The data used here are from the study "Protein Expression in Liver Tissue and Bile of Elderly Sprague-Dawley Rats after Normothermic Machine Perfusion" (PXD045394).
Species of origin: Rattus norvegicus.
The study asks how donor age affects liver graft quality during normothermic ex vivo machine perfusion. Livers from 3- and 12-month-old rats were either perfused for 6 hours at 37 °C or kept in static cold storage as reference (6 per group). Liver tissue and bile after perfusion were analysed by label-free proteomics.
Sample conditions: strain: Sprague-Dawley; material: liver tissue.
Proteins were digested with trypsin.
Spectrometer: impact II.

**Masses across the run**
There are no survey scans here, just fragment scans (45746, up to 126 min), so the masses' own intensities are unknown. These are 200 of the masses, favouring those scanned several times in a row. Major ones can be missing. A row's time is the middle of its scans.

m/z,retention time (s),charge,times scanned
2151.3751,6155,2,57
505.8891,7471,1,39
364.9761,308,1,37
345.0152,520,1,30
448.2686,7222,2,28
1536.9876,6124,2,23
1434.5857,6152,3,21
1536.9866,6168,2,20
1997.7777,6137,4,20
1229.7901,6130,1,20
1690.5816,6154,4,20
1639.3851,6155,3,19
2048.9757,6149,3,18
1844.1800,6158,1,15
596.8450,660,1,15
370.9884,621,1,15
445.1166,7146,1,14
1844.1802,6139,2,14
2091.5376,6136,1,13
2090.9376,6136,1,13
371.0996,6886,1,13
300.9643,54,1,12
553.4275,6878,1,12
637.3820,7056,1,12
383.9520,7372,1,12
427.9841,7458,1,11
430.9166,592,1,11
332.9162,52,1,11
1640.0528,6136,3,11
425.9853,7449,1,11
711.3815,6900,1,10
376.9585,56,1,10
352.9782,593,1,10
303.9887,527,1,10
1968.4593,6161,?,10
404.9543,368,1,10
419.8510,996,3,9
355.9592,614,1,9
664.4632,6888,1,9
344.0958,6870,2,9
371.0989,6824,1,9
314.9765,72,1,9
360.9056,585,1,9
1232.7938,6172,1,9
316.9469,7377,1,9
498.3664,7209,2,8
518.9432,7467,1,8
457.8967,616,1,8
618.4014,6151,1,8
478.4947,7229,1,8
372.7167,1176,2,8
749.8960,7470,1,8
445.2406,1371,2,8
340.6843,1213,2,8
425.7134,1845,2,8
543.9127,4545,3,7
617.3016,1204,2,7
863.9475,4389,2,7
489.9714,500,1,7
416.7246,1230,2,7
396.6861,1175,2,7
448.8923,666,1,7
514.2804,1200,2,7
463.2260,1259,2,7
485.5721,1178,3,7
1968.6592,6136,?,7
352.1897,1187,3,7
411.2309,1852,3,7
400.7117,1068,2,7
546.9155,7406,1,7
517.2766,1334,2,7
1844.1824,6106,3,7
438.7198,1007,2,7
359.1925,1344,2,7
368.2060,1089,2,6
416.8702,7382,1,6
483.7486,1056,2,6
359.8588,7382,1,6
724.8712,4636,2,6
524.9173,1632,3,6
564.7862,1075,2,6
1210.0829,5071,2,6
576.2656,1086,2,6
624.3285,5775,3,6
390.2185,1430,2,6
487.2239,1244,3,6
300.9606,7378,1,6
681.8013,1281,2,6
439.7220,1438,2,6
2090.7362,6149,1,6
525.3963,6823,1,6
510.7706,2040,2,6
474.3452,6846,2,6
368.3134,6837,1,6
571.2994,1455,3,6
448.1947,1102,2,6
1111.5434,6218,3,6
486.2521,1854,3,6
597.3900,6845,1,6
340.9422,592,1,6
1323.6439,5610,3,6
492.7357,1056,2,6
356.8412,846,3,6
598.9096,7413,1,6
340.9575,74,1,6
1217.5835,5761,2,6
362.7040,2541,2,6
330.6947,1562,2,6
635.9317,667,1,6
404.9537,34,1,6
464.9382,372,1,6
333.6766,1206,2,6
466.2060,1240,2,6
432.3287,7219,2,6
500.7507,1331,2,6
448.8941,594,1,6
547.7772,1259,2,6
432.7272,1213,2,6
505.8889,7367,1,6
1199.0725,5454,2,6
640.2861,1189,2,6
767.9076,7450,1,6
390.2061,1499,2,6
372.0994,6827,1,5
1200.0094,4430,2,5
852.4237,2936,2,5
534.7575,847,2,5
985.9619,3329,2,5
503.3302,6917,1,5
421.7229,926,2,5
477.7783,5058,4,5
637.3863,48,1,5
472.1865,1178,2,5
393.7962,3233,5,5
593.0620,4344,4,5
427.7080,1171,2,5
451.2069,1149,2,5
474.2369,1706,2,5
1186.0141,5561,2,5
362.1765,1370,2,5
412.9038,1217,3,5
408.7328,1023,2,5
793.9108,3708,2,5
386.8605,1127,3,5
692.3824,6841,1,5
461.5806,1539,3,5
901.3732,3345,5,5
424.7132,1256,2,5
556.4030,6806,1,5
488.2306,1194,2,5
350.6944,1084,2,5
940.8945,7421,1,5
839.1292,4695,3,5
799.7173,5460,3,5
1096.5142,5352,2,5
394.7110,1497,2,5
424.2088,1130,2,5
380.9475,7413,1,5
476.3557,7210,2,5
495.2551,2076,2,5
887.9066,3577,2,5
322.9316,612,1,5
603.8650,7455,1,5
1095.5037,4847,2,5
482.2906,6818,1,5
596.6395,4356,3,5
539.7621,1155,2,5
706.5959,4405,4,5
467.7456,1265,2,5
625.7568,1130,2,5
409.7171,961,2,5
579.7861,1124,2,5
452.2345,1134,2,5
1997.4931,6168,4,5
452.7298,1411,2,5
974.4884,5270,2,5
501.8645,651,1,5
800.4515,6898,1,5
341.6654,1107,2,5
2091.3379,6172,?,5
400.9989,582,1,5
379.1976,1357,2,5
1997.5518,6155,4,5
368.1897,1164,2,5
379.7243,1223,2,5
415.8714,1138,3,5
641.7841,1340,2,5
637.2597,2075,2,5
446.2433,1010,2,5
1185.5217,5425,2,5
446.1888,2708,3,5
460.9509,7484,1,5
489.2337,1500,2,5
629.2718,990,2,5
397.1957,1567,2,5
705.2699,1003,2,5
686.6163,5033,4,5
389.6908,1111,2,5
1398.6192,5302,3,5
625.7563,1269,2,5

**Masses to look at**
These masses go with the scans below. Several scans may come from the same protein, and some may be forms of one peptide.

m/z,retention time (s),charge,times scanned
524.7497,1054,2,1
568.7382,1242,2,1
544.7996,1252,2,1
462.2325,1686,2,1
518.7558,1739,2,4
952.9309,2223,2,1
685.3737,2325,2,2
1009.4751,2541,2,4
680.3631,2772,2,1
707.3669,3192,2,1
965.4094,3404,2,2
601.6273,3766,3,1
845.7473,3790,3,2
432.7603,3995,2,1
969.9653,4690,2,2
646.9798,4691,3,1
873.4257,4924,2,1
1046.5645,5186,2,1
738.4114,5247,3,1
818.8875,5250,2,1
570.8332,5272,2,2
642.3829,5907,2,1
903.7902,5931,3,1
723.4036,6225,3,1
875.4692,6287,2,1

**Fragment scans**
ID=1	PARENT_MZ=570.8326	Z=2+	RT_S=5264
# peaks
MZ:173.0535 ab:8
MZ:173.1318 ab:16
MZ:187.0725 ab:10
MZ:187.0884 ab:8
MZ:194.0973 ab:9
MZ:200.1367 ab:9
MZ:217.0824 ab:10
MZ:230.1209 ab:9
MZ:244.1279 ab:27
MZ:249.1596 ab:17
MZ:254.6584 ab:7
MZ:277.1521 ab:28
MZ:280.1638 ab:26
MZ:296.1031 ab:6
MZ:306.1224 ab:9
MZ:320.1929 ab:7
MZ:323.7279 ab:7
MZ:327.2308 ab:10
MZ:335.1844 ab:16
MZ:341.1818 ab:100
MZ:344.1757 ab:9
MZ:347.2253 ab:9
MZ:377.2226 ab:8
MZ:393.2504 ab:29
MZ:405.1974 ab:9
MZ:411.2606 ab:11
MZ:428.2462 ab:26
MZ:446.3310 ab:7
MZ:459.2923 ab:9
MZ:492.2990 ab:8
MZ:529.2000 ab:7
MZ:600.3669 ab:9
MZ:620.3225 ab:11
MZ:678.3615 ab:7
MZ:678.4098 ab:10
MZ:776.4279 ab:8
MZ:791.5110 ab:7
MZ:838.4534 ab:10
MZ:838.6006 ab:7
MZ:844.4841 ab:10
Proposed sequence: IYLPLSLPPQ
Assignment confidence: 0.55
Other candidates: anything else, probability 0.45
Annotation:
244.1279	y_2+
341.1818	y_3+
277.1521	b_2+
600.3669	b_5+
249.1596	a_2+
411.2606	int LPLS

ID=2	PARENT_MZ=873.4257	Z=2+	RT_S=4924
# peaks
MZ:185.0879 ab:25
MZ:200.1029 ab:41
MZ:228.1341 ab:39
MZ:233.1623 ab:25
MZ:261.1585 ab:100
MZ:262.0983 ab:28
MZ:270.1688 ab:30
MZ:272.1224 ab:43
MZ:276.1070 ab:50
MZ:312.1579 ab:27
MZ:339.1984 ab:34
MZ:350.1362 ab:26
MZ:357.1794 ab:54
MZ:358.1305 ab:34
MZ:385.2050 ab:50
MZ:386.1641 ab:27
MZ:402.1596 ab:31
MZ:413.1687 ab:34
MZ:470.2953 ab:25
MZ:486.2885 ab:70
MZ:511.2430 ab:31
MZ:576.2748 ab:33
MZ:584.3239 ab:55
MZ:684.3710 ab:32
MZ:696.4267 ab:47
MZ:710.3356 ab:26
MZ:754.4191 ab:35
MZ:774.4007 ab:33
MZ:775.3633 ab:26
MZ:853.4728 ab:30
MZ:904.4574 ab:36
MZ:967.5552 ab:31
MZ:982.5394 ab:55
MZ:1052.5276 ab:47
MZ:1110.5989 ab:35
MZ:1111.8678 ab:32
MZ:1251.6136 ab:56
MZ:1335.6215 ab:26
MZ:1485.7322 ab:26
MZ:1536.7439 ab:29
Proposed sequence: LFMEDQEVAVVYFR
Assignment confidence: 0.90
Annotation:
584.3239	y_4+
754.4191	y_6+
982.5394	y_8+
1110.5989	y_9+
1485.7322	y_12+
261.1585	b_2+
233.1623	a_2+
357.1794	int QEV

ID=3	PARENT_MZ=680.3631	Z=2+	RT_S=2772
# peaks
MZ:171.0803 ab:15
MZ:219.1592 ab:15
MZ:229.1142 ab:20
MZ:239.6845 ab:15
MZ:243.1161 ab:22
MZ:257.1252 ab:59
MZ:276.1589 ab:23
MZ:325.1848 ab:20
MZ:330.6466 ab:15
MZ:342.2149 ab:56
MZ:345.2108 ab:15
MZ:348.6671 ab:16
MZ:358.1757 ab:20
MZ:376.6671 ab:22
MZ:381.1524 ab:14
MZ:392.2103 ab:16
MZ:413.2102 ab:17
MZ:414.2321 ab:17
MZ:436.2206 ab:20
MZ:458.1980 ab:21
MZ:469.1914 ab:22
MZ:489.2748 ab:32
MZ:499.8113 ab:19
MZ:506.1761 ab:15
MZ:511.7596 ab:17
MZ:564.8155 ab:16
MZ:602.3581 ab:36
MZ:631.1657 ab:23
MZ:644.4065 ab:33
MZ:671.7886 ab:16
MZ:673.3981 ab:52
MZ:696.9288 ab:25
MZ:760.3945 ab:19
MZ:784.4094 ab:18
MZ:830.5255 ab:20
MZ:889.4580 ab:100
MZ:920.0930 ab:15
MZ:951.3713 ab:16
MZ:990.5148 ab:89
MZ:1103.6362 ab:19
Proposed sequence: AGQITSEALSNIR
Assignment confidence: 0.99
Annotation:
489.2748	y_4+
602.3581	y_5+
673.3981	y_6+
889.4580	y_8+
990.5148	y_9+
257.1252	b_3+

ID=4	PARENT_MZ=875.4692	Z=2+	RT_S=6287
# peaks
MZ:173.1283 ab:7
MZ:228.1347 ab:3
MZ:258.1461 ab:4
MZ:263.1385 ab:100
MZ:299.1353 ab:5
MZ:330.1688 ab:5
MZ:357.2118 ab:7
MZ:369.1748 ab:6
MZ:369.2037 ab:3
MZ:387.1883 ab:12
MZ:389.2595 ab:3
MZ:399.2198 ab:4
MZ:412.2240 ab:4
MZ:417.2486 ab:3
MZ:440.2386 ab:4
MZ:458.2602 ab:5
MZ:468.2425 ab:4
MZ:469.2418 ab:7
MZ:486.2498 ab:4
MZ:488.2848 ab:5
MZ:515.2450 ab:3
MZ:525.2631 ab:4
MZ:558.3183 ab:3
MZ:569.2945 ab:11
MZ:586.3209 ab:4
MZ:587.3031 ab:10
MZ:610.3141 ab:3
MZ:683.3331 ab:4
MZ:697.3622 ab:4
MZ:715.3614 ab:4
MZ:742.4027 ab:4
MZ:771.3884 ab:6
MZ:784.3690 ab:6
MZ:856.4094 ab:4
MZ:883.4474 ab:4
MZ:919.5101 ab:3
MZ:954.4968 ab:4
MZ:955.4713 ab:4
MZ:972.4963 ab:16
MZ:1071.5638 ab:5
Proposed sequence: KESLEQKAQLDSFVK
Assignment confidence: 0.40
Other candidates: anything else, probability 0.60
Annotation:
258.1461	b_2+
458.2602	b_4+
587.3031	b_5+
715.3614	b_6+
569.2945	b_5-H2O+
697.3622	b_6-H2O+

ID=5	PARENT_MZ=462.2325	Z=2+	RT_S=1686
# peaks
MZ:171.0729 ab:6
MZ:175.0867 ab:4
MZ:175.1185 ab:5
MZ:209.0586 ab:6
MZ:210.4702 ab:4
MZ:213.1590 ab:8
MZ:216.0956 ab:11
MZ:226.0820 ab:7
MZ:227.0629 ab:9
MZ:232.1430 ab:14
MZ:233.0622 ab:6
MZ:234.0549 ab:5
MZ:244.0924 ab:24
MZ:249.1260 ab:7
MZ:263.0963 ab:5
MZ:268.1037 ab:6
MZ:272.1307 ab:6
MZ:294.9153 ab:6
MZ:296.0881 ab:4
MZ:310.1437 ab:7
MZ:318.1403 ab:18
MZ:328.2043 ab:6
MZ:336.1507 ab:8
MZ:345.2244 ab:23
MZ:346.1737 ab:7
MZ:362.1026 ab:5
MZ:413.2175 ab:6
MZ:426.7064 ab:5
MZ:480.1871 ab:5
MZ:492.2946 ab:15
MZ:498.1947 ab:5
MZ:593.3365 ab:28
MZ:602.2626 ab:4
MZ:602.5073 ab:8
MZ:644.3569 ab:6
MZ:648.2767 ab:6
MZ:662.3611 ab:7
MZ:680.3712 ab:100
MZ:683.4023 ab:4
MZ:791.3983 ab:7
Proposed sequence: DQSTFIGR
Assignment confidence: 0.50
Other candidates: DQSTFLGR, probability 0.50
Annotation for the first candidate:
175.1185	y_1+
232.1430	y_2+
345.2244	y_3+
492.2946	y_4+
593.3365	y_5+
680.3712	y_6+
244.0924	b_2+
662.3611	y_6-H2O+
791.3983	y_7-NH3+
226.0820	b_2-H2O+
227.0629	b_2-NH3+
216.0956	a_2+

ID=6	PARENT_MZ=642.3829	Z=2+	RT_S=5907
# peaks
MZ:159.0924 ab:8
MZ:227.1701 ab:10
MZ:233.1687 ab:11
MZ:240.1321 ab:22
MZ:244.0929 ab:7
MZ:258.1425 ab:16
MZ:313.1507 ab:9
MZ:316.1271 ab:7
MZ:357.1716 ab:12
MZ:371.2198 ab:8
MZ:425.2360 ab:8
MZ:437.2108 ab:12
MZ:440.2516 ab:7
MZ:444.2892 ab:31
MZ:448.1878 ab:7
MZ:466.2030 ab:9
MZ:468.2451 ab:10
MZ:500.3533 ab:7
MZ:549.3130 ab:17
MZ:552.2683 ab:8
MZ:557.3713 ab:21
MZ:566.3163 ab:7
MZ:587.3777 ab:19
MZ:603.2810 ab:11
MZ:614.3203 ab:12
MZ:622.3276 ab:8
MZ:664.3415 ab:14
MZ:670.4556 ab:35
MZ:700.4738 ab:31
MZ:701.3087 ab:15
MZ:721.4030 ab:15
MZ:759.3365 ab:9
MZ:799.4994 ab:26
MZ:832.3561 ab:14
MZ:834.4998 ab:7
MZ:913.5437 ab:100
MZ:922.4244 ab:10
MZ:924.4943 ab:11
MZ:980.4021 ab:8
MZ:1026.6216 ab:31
Proposed sequence: GSILNELIGLVR
Assignment confidence: 0.99
Annotation:
444.2892	y_4+
557.3713	y_5+
670.4556	y_6+
799.4994	y_7+
913.5437	y_8+
1026.6216	y_9+
258.1425	b_3+
240.1321	b_3-H2O+
468.2451	b_5-NH3+
244.0929	int NE
357.1716	int LNE

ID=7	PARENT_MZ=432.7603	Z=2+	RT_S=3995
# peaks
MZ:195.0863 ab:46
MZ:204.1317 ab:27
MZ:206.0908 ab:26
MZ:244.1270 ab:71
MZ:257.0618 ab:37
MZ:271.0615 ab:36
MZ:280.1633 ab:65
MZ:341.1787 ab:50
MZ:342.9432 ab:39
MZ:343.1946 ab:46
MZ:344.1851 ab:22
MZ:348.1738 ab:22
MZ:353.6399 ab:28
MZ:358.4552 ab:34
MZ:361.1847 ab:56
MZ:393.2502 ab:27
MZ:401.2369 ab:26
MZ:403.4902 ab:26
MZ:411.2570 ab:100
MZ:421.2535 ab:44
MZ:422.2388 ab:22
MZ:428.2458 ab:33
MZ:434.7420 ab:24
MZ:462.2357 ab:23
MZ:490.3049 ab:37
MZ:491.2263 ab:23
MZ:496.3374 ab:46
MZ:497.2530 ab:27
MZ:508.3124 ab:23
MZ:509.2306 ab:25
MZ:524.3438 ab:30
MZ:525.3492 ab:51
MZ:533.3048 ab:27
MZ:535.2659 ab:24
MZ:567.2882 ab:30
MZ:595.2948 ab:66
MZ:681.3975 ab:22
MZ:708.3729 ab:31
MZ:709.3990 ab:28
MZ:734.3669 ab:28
Proposed sequence: LPLSLPPQ
Assignment confidence: 0.45
Other candidates: anything else, probability 0.55
Annotation:
244.1270	y_2+
341.1787	y_3+
411.2570	b_4+
524.3438	b_5+
393.2502	b_4-H2O+

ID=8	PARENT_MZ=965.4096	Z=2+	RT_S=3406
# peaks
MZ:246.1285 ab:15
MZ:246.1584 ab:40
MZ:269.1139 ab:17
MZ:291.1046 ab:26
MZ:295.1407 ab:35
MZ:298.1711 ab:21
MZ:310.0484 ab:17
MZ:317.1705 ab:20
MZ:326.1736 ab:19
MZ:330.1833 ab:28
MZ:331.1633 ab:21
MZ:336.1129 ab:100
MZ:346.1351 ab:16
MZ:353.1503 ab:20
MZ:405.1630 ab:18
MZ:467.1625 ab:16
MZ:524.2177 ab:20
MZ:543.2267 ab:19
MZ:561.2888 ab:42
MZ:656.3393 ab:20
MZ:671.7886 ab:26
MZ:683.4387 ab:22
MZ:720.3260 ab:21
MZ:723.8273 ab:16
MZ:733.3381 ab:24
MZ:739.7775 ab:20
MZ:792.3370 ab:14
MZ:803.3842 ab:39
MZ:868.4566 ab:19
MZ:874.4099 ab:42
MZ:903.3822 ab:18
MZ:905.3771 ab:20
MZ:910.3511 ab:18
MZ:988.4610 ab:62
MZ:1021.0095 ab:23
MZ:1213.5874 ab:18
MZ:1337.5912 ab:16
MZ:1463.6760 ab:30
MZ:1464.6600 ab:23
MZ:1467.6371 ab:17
Proposed sequence: DGYMPSQYNAQNWEAR
Assignment confidence: 0.90
Annotation:
246.1584	y_2+
561.2888	y_4+
803.3842	y_6+
874.4099	y_7+
988.4610	y_8+
1463.6760	y_12+
336.1129	b_3+
467.1625	b_4+
723.8273	y_12-NH3++

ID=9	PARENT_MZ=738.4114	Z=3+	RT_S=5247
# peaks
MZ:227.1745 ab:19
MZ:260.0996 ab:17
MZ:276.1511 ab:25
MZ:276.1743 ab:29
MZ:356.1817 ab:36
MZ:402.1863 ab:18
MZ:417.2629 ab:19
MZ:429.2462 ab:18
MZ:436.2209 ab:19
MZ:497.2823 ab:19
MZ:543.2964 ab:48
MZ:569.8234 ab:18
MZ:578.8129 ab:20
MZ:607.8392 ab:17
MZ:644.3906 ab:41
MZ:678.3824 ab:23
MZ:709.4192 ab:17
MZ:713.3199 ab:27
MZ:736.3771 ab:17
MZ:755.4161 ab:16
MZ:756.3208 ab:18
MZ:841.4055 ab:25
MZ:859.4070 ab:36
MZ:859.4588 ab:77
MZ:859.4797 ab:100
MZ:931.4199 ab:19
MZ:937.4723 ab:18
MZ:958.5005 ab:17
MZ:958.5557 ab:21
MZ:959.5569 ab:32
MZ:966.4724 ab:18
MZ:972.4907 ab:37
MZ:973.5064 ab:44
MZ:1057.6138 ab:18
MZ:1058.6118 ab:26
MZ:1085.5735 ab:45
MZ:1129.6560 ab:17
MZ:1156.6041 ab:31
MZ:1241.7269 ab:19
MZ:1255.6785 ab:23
Proposed sequence: LSTIQNSDIIAVVSQGVVIEK
Assignment confidence: 0.90
Annotation:
276.1511	y_2+
644.3906	y_6+
859.4797	y_8+
958.5557	y_9+
1057.6138	y_10+
1241.7269	y_12+
859.4070	b_8+
972.4907	b_9+
1085.5735	b_10+
1156.6041	b_11+
1255.6785	b_12+
755.4161	y_7-NH3+

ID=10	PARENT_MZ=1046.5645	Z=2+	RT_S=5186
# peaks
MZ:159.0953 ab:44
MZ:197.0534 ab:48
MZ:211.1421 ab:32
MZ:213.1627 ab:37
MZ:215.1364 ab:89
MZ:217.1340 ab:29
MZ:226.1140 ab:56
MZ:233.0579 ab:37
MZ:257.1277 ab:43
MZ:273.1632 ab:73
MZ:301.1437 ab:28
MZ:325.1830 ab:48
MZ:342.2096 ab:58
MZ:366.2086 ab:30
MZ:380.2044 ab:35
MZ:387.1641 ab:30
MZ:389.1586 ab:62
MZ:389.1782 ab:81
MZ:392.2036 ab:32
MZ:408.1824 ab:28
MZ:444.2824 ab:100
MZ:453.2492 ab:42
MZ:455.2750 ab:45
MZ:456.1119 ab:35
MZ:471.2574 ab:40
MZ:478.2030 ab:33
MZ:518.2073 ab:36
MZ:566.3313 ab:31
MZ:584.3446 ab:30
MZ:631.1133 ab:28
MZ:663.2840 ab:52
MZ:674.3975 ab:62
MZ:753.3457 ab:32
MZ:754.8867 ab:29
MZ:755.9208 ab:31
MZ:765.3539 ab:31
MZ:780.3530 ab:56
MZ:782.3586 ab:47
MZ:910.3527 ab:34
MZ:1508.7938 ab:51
Proposed sequence: TLGAQLPQYYEVLTAPISK
Assignment confidence: 0.60
Other candidates: anything else, probability 0.40
Annotation:
444.2824	y_4+
1508.7938	y_13+
215.1364	b_2+
471.2574	b_5+
584.3446	b_6+
325.1830	b_4-H2O+
453.2492	b_5-H2O+
566.3313	b_6-H2O+
780.3530	int PQYYEV

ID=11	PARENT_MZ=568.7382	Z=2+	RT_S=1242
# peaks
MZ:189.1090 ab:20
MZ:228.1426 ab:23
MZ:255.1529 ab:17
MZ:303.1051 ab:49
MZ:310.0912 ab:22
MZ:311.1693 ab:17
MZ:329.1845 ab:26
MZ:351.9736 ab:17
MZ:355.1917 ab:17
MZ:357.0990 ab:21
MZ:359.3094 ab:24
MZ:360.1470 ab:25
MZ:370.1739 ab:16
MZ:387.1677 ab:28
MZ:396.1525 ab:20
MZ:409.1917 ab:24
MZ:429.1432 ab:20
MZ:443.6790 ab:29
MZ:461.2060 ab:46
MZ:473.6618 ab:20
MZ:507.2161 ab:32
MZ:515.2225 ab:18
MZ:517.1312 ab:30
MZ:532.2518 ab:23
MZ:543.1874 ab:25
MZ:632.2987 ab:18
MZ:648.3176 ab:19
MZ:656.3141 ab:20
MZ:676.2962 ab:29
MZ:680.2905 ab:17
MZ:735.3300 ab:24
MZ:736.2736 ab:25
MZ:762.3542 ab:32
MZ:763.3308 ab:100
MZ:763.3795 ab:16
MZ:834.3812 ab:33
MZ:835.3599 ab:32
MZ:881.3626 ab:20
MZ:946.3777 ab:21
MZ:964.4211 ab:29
Proposed sequence: [+42.0106]-MEASGSAGNDR
Assignment confidence: 0.90
Annotation:
461.2060	y_4+
532.2518	y_5+
676.2962	y_7+
763.3308	y_8+
834.3812	y_9+
303.1051	b_2+
387.1677	y_3-NH3+
515.2225	y_5-NH3+
946.3777	y_10-NH3+

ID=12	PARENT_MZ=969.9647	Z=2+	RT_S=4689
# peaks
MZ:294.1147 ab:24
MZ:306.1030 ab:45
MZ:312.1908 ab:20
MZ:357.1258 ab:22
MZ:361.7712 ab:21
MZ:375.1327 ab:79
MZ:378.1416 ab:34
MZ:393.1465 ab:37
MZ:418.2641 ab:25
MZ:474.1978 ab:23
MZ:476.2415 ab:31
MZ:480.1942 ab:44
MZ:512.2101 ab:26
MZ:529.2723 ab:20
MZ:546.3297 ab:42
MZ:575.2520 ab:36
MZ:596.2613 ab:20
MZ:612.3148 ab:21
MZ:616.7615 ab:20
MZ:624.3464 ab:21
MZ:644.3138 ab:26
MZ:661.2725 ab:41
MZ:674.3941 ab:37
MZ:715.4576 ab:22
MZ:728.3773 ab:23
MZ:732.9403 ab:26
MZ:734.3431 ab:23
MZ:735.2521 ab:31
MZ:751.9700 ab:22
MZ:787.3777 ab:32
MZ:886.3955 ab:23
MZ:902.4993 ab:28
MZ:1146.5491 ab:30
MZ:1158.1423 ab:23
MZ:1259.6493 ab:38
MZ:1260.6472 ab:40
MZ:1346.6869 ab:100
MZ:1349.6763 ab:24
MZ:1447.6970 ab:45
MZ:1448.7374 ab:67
Proposed sequence: SSMSVTSLEDDLQASIQK
Assignment confidence: 0.90
Annotation:
546.3297	y_5+
674.3941	y_6+
902.4993	y_8+
1146.5491	y_10+
1259.6493	y_11+
1346.6869	y_12+
393.1465	b_4+
375.1327	b_4-H2O+
474.1978	b_5-H2O+
575.2520	b_6-H2O+
1260.6472	y_11+ M+1

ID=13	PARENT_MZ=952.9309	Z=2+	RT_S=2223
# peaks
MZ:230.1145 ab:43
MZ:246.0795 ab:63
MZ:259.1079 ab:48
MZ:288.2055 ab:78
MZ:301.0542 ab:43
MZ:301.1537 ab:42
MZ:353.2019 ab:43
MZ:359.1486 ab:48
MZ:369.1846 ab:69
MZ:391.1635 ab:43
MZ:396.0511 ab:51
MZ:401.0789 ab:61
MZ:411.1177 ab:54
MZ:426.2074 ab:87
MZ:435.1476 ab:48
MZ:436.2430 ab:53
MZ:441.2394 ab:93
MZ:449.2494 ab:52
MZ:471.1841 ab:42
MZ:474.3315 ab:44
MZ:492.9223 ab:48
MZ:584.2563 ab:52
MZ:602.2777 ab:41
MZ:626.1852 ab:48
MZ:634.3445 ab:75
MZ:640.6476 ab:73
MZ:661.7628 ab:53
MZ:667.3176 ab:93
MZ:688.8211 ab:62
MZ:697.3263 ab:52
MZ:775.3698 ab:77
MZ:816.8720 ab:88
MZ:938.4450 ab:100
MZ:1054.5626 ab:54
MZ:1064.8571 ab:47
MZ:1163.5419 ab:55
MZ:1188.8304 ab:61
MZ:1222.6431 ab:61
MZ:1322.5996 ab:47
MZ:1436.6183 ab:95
Proposed sequence: ASGGPVDTGPEYQQEVDR
Assignment confidence: 0.60
Other candidates: anything else, probability 0.40
Annotation:
1163.5419	y_9+
1436.6183	y_12+
816.8720	y_14++
584.2563	b_7+
602.2777	y_10-NH3++
667.3176	b_8-H2O+

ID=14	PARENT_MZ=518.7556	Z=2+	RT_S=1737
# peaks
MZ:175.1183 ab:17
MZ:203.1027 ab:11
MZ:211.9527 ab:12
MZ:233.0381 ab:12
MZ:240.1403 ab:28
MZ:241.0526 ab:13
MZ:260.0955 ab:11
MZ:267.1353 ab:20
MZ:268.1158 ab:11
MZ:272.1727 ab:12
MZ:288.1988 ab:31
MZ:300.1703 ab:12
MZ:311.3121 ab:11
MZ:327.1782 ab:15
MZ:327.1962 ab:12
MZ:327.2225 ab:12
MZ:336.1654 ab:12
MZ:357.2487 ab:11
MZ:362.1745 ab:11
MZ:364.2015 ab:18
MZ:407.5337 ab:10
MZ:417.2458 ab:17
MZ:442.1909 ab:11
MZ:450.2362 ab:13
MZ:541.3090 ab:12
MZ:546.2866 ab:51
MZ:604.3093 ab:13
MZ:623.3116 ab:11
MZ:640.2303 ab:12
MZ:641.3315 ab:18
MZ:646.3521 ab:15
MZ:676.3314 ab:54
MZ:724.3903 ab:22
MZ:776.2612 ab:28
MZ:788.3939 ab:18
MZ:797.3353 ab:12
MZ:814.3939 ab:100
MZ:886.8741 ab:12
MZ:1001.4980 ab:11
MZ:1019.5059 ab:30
Proposed sequence: NQTFEELR
Assignment confidence: 0.95
Annotation:
175.1183	y_1+
288.1988	y_2+
417.2458	y_3+
546.2866	y_4+
676.3314	y_5-NH3+

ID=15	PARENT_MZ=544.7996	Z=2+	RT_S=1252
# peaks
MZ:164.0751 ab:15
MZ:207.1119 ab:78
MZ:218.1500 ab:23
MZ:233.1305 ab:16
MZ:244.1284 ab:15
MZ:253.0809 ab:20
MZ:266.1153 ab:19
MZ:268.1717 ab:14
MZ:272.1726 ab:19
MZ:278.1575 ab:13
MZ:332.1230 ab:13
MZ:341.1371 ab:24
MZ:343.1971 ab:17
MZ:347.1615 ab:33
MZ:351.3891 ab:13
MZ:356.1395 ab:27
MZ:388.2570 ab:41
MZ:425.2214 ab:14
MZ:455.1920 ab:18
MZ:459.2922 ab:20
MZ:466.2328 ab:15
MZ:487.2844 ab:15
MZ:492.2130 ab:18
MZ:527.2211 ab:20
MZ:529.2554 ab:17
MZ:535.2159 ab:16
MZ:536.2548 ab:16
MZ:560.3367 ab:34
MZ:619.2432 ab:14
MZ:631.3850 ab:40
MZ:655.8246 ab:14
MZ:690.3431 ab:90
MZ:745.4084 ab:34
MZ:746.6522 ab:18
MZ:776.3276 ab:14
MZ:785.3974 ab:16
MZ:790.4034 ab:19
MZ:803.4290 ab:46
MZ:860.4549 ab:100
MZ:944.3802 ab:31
Proposed sequence: ATIISEQQAK
Assignment confidence: 0.90
Annotation:
218.1500	y_2+
690.3431	y_6+
803.4290	y_7+

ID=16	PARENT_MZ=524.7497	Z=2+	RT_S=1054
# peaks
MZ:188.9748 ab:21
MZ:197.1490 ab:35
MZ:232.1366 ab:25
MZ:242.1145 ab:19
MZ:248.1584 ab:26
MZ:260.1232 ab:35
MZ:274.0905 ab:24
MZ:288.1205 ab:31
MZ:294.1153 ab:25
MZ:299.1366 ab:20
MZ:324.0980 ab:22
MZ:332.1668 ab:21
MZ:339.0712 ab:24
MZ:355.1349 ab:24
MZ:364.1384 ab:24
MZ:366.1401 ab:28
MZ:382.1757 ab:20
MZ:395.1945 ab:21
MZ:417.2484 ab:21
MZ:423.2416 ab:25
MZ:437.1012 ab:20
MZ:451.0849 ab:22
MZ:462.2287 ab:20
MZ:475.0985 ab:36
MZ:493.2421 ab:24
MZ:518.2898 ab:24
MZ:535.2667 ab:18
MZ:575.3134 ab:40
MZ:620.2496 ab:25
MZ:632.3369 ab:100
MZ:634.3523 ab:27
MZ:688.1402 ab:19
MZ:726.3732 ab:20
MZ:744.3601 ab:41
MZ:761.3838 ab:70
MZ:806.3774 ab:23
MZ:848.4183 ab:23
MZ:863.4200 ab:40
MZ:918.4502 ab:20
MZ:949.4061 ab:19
Proposed sequence: DATEGGTLER
Assignment confidence: 0.99
Annotation:
417.2484	y_3+
518.2898	y_4+
575.3134	y_5+
632.3369	y_6+
761.3838	y_7+
288.1205	b_3+
744.3601	y_7-NH3+
260.1232	a_3+

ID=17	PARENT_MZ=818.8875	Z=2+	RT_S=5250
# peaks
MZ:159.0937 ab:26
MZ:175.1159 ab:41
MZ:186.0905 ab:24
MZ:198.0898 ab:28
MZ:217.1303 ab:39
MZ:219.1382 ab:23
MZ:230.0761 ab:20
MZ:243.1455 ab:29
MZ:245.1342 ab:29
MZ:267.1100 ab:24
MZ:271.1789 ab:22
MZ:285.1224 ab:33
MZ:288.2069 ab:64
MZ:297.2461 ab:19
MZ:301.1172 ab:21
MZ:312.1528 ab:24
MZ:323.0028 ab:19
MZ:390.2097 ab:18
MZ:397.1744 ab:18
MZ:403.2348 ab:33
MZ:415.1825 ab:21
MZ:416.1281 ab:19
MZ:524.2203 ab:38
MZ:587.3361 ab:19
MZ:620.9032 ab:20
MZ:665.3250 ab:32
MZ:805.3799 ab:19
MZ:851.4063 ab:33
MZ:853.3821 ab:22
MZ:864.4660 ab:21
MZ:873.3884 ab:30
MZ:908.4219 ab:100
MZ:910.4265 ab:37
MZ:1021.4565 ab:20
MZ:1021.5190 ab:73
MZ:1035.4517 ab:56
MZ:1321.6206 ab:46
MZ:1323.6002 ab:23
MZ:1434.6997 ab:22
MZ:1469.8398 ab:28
Proposed sequence: AMLGQDIGWFDDLR
Assignment confidence: 0.99
Annotation:
175.1159	y_1+
288.2069	y_2+
403.2348	y_3+
665.3250	y_5+
851.4063	y_6+
908.4219	y_7+
1021.5190	y_8+
1321.6206	y_11+
1434.6997	y_12+
271.1789	y_2-NH3+
301.1172	int GQD
159.0937	Imm-W

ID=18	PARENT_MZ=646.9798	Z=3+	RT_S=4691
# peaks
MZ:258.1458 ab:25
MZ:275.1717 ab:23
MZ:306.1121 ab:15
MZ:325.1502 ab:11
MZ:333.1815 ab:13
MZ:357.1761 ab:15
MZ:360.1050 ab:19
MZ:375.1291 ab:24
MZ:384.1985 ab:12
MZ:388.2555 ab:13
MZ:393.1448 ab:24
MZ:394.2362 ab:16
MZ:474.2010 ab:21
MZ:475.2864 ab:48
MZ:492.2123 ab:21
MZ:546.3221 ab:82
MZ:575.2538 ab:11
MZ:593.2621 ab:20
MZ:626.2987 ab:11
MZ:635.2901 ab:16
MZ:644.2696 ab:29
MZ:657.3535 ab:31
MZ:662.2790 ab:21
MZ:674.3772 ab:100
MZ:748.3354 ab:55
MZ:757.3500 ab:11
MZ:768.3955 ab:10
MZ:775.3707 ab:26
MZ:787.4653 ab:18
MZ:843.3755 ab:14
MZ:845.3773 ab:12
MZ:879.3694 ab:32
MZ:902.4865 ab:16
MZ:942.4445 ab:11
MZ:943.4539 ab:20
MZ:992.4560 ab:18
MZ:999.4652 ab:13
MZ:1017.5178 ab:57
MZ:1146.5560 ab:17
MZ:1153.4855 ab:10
The same neutral mass as scan 12, at another charge and at about the same time. Recurring here: scan 12's b_4+, y_5+, y_8+ and y_10+.
Proposed sequence: SSMSVTSLEDDLQASIQK
Assignment confidence: 0.99
Annotation:
275.1717	y_2+
388.2555	y_3+
475.2864	y_4+
546.3221	y_5+
674.3772	y_6+
787.4653	y_7+
394.2362	y_7++
902.4865	y_8+
1017.5178	y_9+
1146.5560	y_10+
306.1121	b_3+
393.1448	b_4+
492.2123	b_5+
593.2621	b_6+
258.1458	y_2-NH3+
657.3535	y_6-NH3+
375.1291	b_4-H2O+
474.2010	b_5-H2O+
575.2538	b_6-H2O+
662.2790	b_7-H2O+
775.3707	b_8-H2O+
357.1761	int DLQ
360.1050	int EDD

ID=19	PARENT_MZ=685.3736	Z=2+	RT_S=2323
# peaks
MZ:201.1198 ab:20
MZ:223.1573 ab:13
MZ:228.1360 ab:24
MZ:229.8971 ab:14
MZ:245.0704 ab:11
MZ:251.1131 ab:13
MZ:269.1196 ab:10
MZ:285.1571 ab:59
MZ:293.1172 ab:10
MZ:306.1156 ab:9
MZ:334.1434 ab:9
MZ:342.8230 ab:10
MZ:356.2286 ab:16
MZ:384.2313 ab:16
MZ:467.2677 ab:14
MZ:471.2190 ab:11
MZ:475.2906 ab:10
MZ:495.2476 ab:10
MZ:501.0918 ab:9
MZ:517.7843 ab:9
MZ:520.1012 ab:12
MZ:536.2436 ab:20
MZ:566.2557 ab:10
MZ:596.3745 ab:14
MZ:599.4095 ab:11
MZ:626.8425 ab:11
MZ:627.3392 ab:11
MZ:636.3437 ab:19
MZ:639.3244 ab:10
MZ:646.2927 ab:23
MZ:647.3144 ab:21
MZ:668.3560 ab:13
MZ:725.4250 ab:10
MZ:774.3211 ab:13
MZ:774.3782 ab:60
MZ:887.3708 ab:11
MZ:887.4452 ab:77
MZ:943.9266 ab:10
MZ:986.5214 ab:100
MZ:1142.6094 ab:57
Proposed sequence: VQGVVLQGGEEVR
Assignment confidence: 0.90
Annotation:
774.3782	y_7+
887.4452	y_8+
986.5214	y_9+
1142.6094	y_11+
228.1360	b_2+
285.1571	b_3+
384.2313	b_4+
596.3745	b_6+
626.8425	y_12-H2O++
627.3392	y_12-NH3++
356.2286	a_4+

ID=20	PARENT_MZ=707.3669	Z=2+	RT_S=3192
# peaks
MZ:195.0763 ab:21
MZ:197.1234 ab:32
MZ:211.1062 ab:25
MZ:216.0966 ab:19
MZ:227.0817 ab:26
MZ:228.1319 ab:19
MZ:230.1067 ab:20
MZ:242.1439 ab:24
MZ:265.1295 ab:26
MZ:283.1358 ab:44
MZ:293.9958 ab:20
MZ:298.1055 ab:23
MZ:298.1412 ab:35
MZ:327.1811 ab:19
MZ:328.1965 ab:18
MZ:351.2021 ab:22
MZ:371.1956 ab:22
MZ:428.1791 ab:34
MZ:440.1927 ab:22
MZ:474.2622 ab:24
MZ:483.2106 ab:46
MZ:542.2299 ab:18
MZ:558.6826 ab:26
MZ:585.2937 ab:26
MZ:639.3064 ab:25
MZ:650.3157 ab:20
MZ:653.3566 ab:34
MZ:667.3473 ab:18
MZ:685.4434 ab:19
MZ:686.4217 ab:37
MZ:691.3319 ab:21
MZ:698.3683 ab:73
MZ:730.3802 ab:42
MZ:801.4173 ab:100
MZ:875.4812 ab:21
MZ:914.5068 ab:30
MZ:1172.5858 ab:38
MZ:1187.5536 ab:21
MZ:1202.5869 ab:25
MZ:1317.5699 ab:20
Proposed sequence: QLEELAQQAIDR
Assignment confidence: 0.99
Annotation:
474.2622	y_4+
730.3802	y_6+
801.4173	y_7+
914.5068	y_8+
1172.5858	y_10+
371.1956	b_3+
585.2937	y_5-NH3+
483.2106	b_4-NH3+
698.3683	parent-H2O++

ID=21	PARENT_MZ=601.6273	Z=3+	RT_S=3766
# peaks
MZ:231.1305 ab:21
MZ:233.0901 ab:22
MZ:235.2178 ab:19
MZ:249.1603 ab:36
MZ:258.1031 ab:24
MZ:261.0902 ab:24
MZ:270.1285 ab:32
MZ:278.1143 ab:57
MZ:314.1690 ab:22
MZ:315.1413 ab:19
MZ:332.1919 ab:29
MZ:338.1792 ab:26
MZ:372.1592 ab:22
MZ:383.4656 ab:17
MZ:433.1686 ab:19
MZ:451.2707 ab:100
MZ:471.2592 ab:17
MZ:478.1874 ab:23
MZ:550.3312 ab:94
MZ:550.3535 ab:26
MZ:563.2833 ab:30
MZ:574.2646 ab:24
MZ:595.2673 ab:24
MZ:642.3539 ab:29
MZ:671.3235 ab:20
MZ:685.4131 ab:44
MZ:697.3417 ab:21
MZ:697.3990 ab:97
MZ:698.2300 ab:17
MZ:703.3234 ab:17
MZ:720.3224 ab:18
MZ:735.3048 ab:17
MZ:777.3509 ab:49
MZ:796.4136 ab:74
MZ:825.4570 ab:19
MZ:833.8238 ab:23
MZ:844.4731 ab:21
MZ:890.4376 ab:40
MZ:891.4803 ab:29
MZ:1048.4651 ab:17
Proposed sequence: YNAELESGNQFVLYR
Assignment confidence: 0.99
Annotation:
338.1792	y_2+
451.2707	y_3+
550.3312	y_4+
697.3990	y_5+
825.4570	y_6+
278.1143	b_2+
478.1874	b_4+
720.3224	b_6+
261.0902	b_2-NH3+
314.1690	int AEL

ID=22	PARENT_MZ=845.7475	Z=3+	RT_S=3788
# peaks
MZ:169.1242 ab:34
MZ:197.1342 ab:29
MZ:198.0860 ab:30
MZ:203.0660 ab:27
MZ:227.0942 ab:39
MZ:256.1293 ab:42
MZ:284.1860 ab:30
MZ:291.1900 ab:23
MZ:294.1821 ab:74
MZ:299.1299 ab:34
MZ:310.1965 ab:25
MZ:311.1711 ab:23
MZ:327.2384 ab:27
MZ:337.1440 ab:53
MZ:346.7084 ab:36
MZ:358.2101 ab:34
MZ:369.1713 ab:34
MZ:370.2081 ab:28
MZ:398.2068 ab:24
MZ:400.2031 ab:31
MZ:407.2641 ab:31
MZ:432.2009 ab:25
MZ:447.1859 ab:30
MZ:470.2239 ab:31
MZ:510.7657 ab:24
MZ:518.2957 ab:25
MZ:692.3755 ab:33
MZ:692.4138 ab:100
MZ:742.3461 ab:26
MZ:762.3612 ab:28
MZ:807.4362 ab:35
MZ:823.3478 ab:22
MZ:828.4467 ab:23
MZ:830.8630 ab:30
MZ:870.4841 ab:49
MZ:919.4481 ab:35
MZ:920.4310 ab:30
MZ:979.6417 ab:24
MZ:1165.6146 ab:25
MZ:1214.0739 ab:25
Proposed sequence: LASGGPVDTGPEYQQEVDRELFK
Assignment confidence: 0.60
Other candidates: anything else, probability 0.40
Annotation:
294.1821	y_2+
407.2641	y_3+
692.4138	y_5+
346.7084	y_5++
807.4362	y_6+
518.2957	y_4-H2O+
311.1711	b_4-H2O+
256.1293	int TGP
447.1859	int GPEY
470.2239	int PVDTG

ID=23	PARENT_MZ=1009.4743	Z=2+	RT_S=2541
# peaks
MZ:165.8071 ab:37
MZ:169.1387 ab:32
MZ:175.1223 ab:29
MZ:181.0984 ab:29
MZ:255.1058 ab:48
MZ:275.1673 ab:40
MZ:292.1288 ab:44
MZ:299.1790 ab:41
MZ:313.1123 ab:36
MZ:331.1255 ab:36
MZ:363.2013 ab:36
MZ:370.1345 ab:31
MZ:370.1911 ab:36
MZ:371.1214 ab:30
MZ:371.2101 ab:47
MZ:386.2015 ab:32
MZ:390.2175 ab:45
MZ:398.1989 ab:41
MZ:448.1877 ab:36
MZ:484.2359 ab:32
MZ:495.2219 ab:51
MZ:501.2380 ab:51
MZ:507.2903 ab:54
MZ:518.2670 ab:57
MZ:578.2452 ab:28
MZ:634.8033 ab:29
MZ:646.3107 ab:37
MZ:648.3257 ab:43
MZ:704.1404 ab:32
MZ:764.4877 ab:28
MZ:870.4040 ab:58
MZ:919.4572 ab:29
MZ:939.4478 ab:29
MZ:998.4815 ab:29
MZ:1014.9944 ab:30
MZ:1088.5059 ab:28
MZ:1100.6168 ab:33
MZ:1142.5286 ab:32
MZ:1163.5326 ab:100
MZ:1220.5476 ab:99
Proposed sequence: LASGGPVDTGPEYQQEVDR
Assignment confidence: 0.90
Annotation:
175.1223	y_1+
518.2670	y_4+
646.3107	y_5+
1163.5326	y_9+
1220.5476	y_10+
386.2015	b_5+
371.2101	y_3-H2O+
501.2380	y_4-NH3+

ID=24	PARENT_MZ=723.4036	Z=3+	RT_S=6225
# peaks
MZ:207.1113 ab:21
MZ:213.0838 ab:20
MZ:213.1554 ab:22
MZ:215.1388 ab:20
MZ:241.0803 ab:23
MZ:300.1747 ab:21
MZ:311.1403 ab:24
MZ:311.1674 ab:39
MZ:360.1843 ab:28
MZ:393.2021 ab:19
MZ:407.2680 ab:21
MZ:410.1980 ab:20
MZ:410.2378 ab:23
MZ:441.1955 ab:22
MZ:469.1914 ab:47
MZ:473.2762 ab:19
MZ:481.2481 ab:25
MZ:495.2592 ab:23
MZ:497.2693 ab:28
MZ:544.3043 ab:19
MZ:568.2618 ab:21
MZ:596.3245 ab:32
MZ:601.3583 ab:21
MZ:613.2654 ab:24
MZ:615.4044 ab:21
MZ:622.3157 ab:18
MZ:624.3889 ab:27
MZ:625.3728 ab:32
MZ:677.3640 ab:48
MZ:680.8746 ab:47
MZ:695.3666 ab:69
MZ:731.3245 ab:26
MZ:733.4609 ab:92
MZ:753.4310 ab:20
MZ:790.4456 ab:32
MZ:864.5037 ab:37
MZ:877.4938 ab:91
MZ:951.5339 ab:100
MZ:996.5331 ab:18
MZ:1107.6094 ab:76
Proposed sequence: LTYFVALPGVGVSMLNVFLK
Assignment confidence: 0.90
Annotation:
407.2680	y_3+
733.4609	y_6+
864.5037	y_7+
951.5339	y_8+
1107.6094	y_10+
680.8746	y_13++
215.1388	b_2+
695.3666	b_6+
677.3640	b_6-H2O+
790.4456	b_7-H2O+
311.1403	int YF
410.2378	int PGVGV
481.2481	int YFVA
497.2693	int PGVGVS

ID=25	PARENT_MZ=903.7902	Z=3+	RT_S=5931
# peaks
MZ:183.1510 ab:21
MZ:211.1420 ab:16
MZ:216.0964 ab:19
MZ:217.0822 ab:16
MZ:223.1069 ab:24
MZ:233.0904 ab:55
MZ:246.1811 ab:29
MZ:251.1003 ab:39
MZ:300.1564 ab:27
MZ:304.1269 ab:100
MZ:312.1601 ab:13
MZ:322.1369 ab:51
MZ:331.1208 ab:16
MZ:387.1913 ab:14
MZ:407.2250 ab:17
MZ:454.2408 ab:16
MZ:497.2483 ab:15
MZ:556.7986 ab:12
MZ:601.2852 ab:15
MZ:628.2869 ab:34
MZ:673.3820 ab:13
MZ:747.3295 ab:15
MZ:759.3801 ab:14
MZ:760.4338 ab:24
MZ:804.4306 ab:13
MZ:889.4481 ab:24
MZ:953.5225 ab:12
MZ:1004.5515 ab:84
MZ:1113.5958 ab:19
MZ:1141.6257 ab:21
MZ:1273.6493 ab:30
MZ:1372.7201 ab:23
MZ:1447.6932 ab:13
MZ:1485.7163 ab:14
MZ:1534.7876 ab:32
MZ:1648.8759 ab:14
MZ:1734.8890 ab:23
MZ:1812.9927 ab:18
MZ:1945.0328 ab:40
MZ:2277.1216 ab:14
Proposed sequence: YSALDTNPLSLYVMHPFWNTIVK
Assignment confidence: 0.90
Annotation:
246.1811	y_2+
760.4338	y_6+
1004.5515	y_8+
1141.6257	y_9+
1534.7876	y_12+
1734.8890	y_14+
1945.0328	y_16+
1273.6493	y_22++
251.1003	b_2+
322.1369	b_3+
759.3801	y_12-NH3++
233.0904	b_2-H2O+
304.1269	b_3-H2O+
747.3295	b_7-H2O+
223.1069	a_2+
211.1420	int PL
216.0964	int TN
217.0822	int DT
300.1564	int ALD
331.1208	int DTN

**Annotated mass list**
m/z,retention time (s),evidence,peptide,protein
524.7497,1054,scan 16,DATEGGTLER,Abcb11
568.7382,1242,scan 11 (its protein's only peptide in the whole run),[+42.0106]-MEASGSAGNDR,Vamp8 (rests on one peptide)
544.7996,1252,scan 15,ATIISEQQAK,Stat5a (or a close relative)
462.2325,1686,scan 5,DQSTFIGR (I or L uncertain),Sfxn1 (or a close relative)
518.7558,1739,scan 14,NQTFEELR,Stat5a (or a close relative)
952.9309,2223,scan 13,ASGGPVDTGPEYQQEVDR (uncertain),"Atp5pf, if the peptide is right"
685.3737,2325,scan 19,VQGVVLQGGEEVR,Pyroxd2
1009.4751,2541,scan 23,LASGGPVDTGPEYQQEVDR,Atp5pf
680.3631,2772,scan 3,AGQITSEALSNIR,Abcb11
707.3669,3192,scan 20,QLEELAQQAIDR,Gss
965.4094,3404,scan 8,DGYMPSQYNAQNWEAR,Gss
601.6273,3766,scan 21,YNAELESGNQFVLYR,a variant or close relative of T-kininogen 2 (P08932)
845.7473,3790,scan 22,LASGGPVDTGPEYQQEVDRELFK (uncertain),"Atp5pf, if the peptide is right"
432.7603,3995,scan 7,LPLSLPPQ (only a guess),"Mt-atp8, if the peptide is right"
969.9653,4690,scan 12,SSMSVTSLEDDLQASIQK,Sfxn1
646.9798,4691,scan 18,SSMSVTSLEDDLQASIQK,Sfxn1
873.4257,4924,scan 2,LFMEDQEVAVVYFR,Gss
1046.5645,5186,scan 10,TLGAQLPQYYEVLTAPISK (uncertain),"Pyroxd2, if the peptide is right"
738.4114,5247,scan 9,LSTIQNSDIIAVVSQGVVIEK,Abcb11
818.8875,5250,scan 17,AMLGQDIGWFDDLR,Abcb11
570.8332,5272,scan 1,IYLPLSLPPQ (uncertain),"Mt-atp8, if the peptide is right"
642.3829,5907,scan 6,GSILNELIGLVR,Cand1
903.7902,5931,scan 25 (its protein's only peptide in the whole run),YSALDTNPLSLYVMHPFWNTIVK,Selenoi (rests on one peptide)
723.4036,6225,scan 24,LTYFVALPGVGVSMLNVFLK,Cox6a1
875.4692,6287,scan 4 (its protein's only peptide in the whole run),KESLEQKAQLDSFVK (only a guess),"Golgb1, if the peptide is right (rests on one peptide)"

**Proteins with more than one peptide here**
- Scans 2, 8 and 20: 3 peptides of Glutathione synthetase (Gss, P46413). These scans cover residues 14-25 and 254-283 of its 474 residues.
- Scans 3, 9, 16 and 17: 4 peptides of Bile salt export pump (Abcb11, O70127). These scans cover residues 673-682, 838-851, 936-948 and 1277-1297 of its 1321 residues.
- Scans 5, 12 and 18: 2 peptides of Sideroflexin-1 (Sfxn1, Q63965). These scans cover residues 17-24 and 291-308 of its 322 residues. 1 of the peptides could also come from a close relative.
- Scans 14 and 15: 2 peptides of Signal transducer and activator of transcription 5A (Stat5a, Q62771). These scans cover residues 145-152 and 371-380 of its 793 residues. Each could also come from a close relative.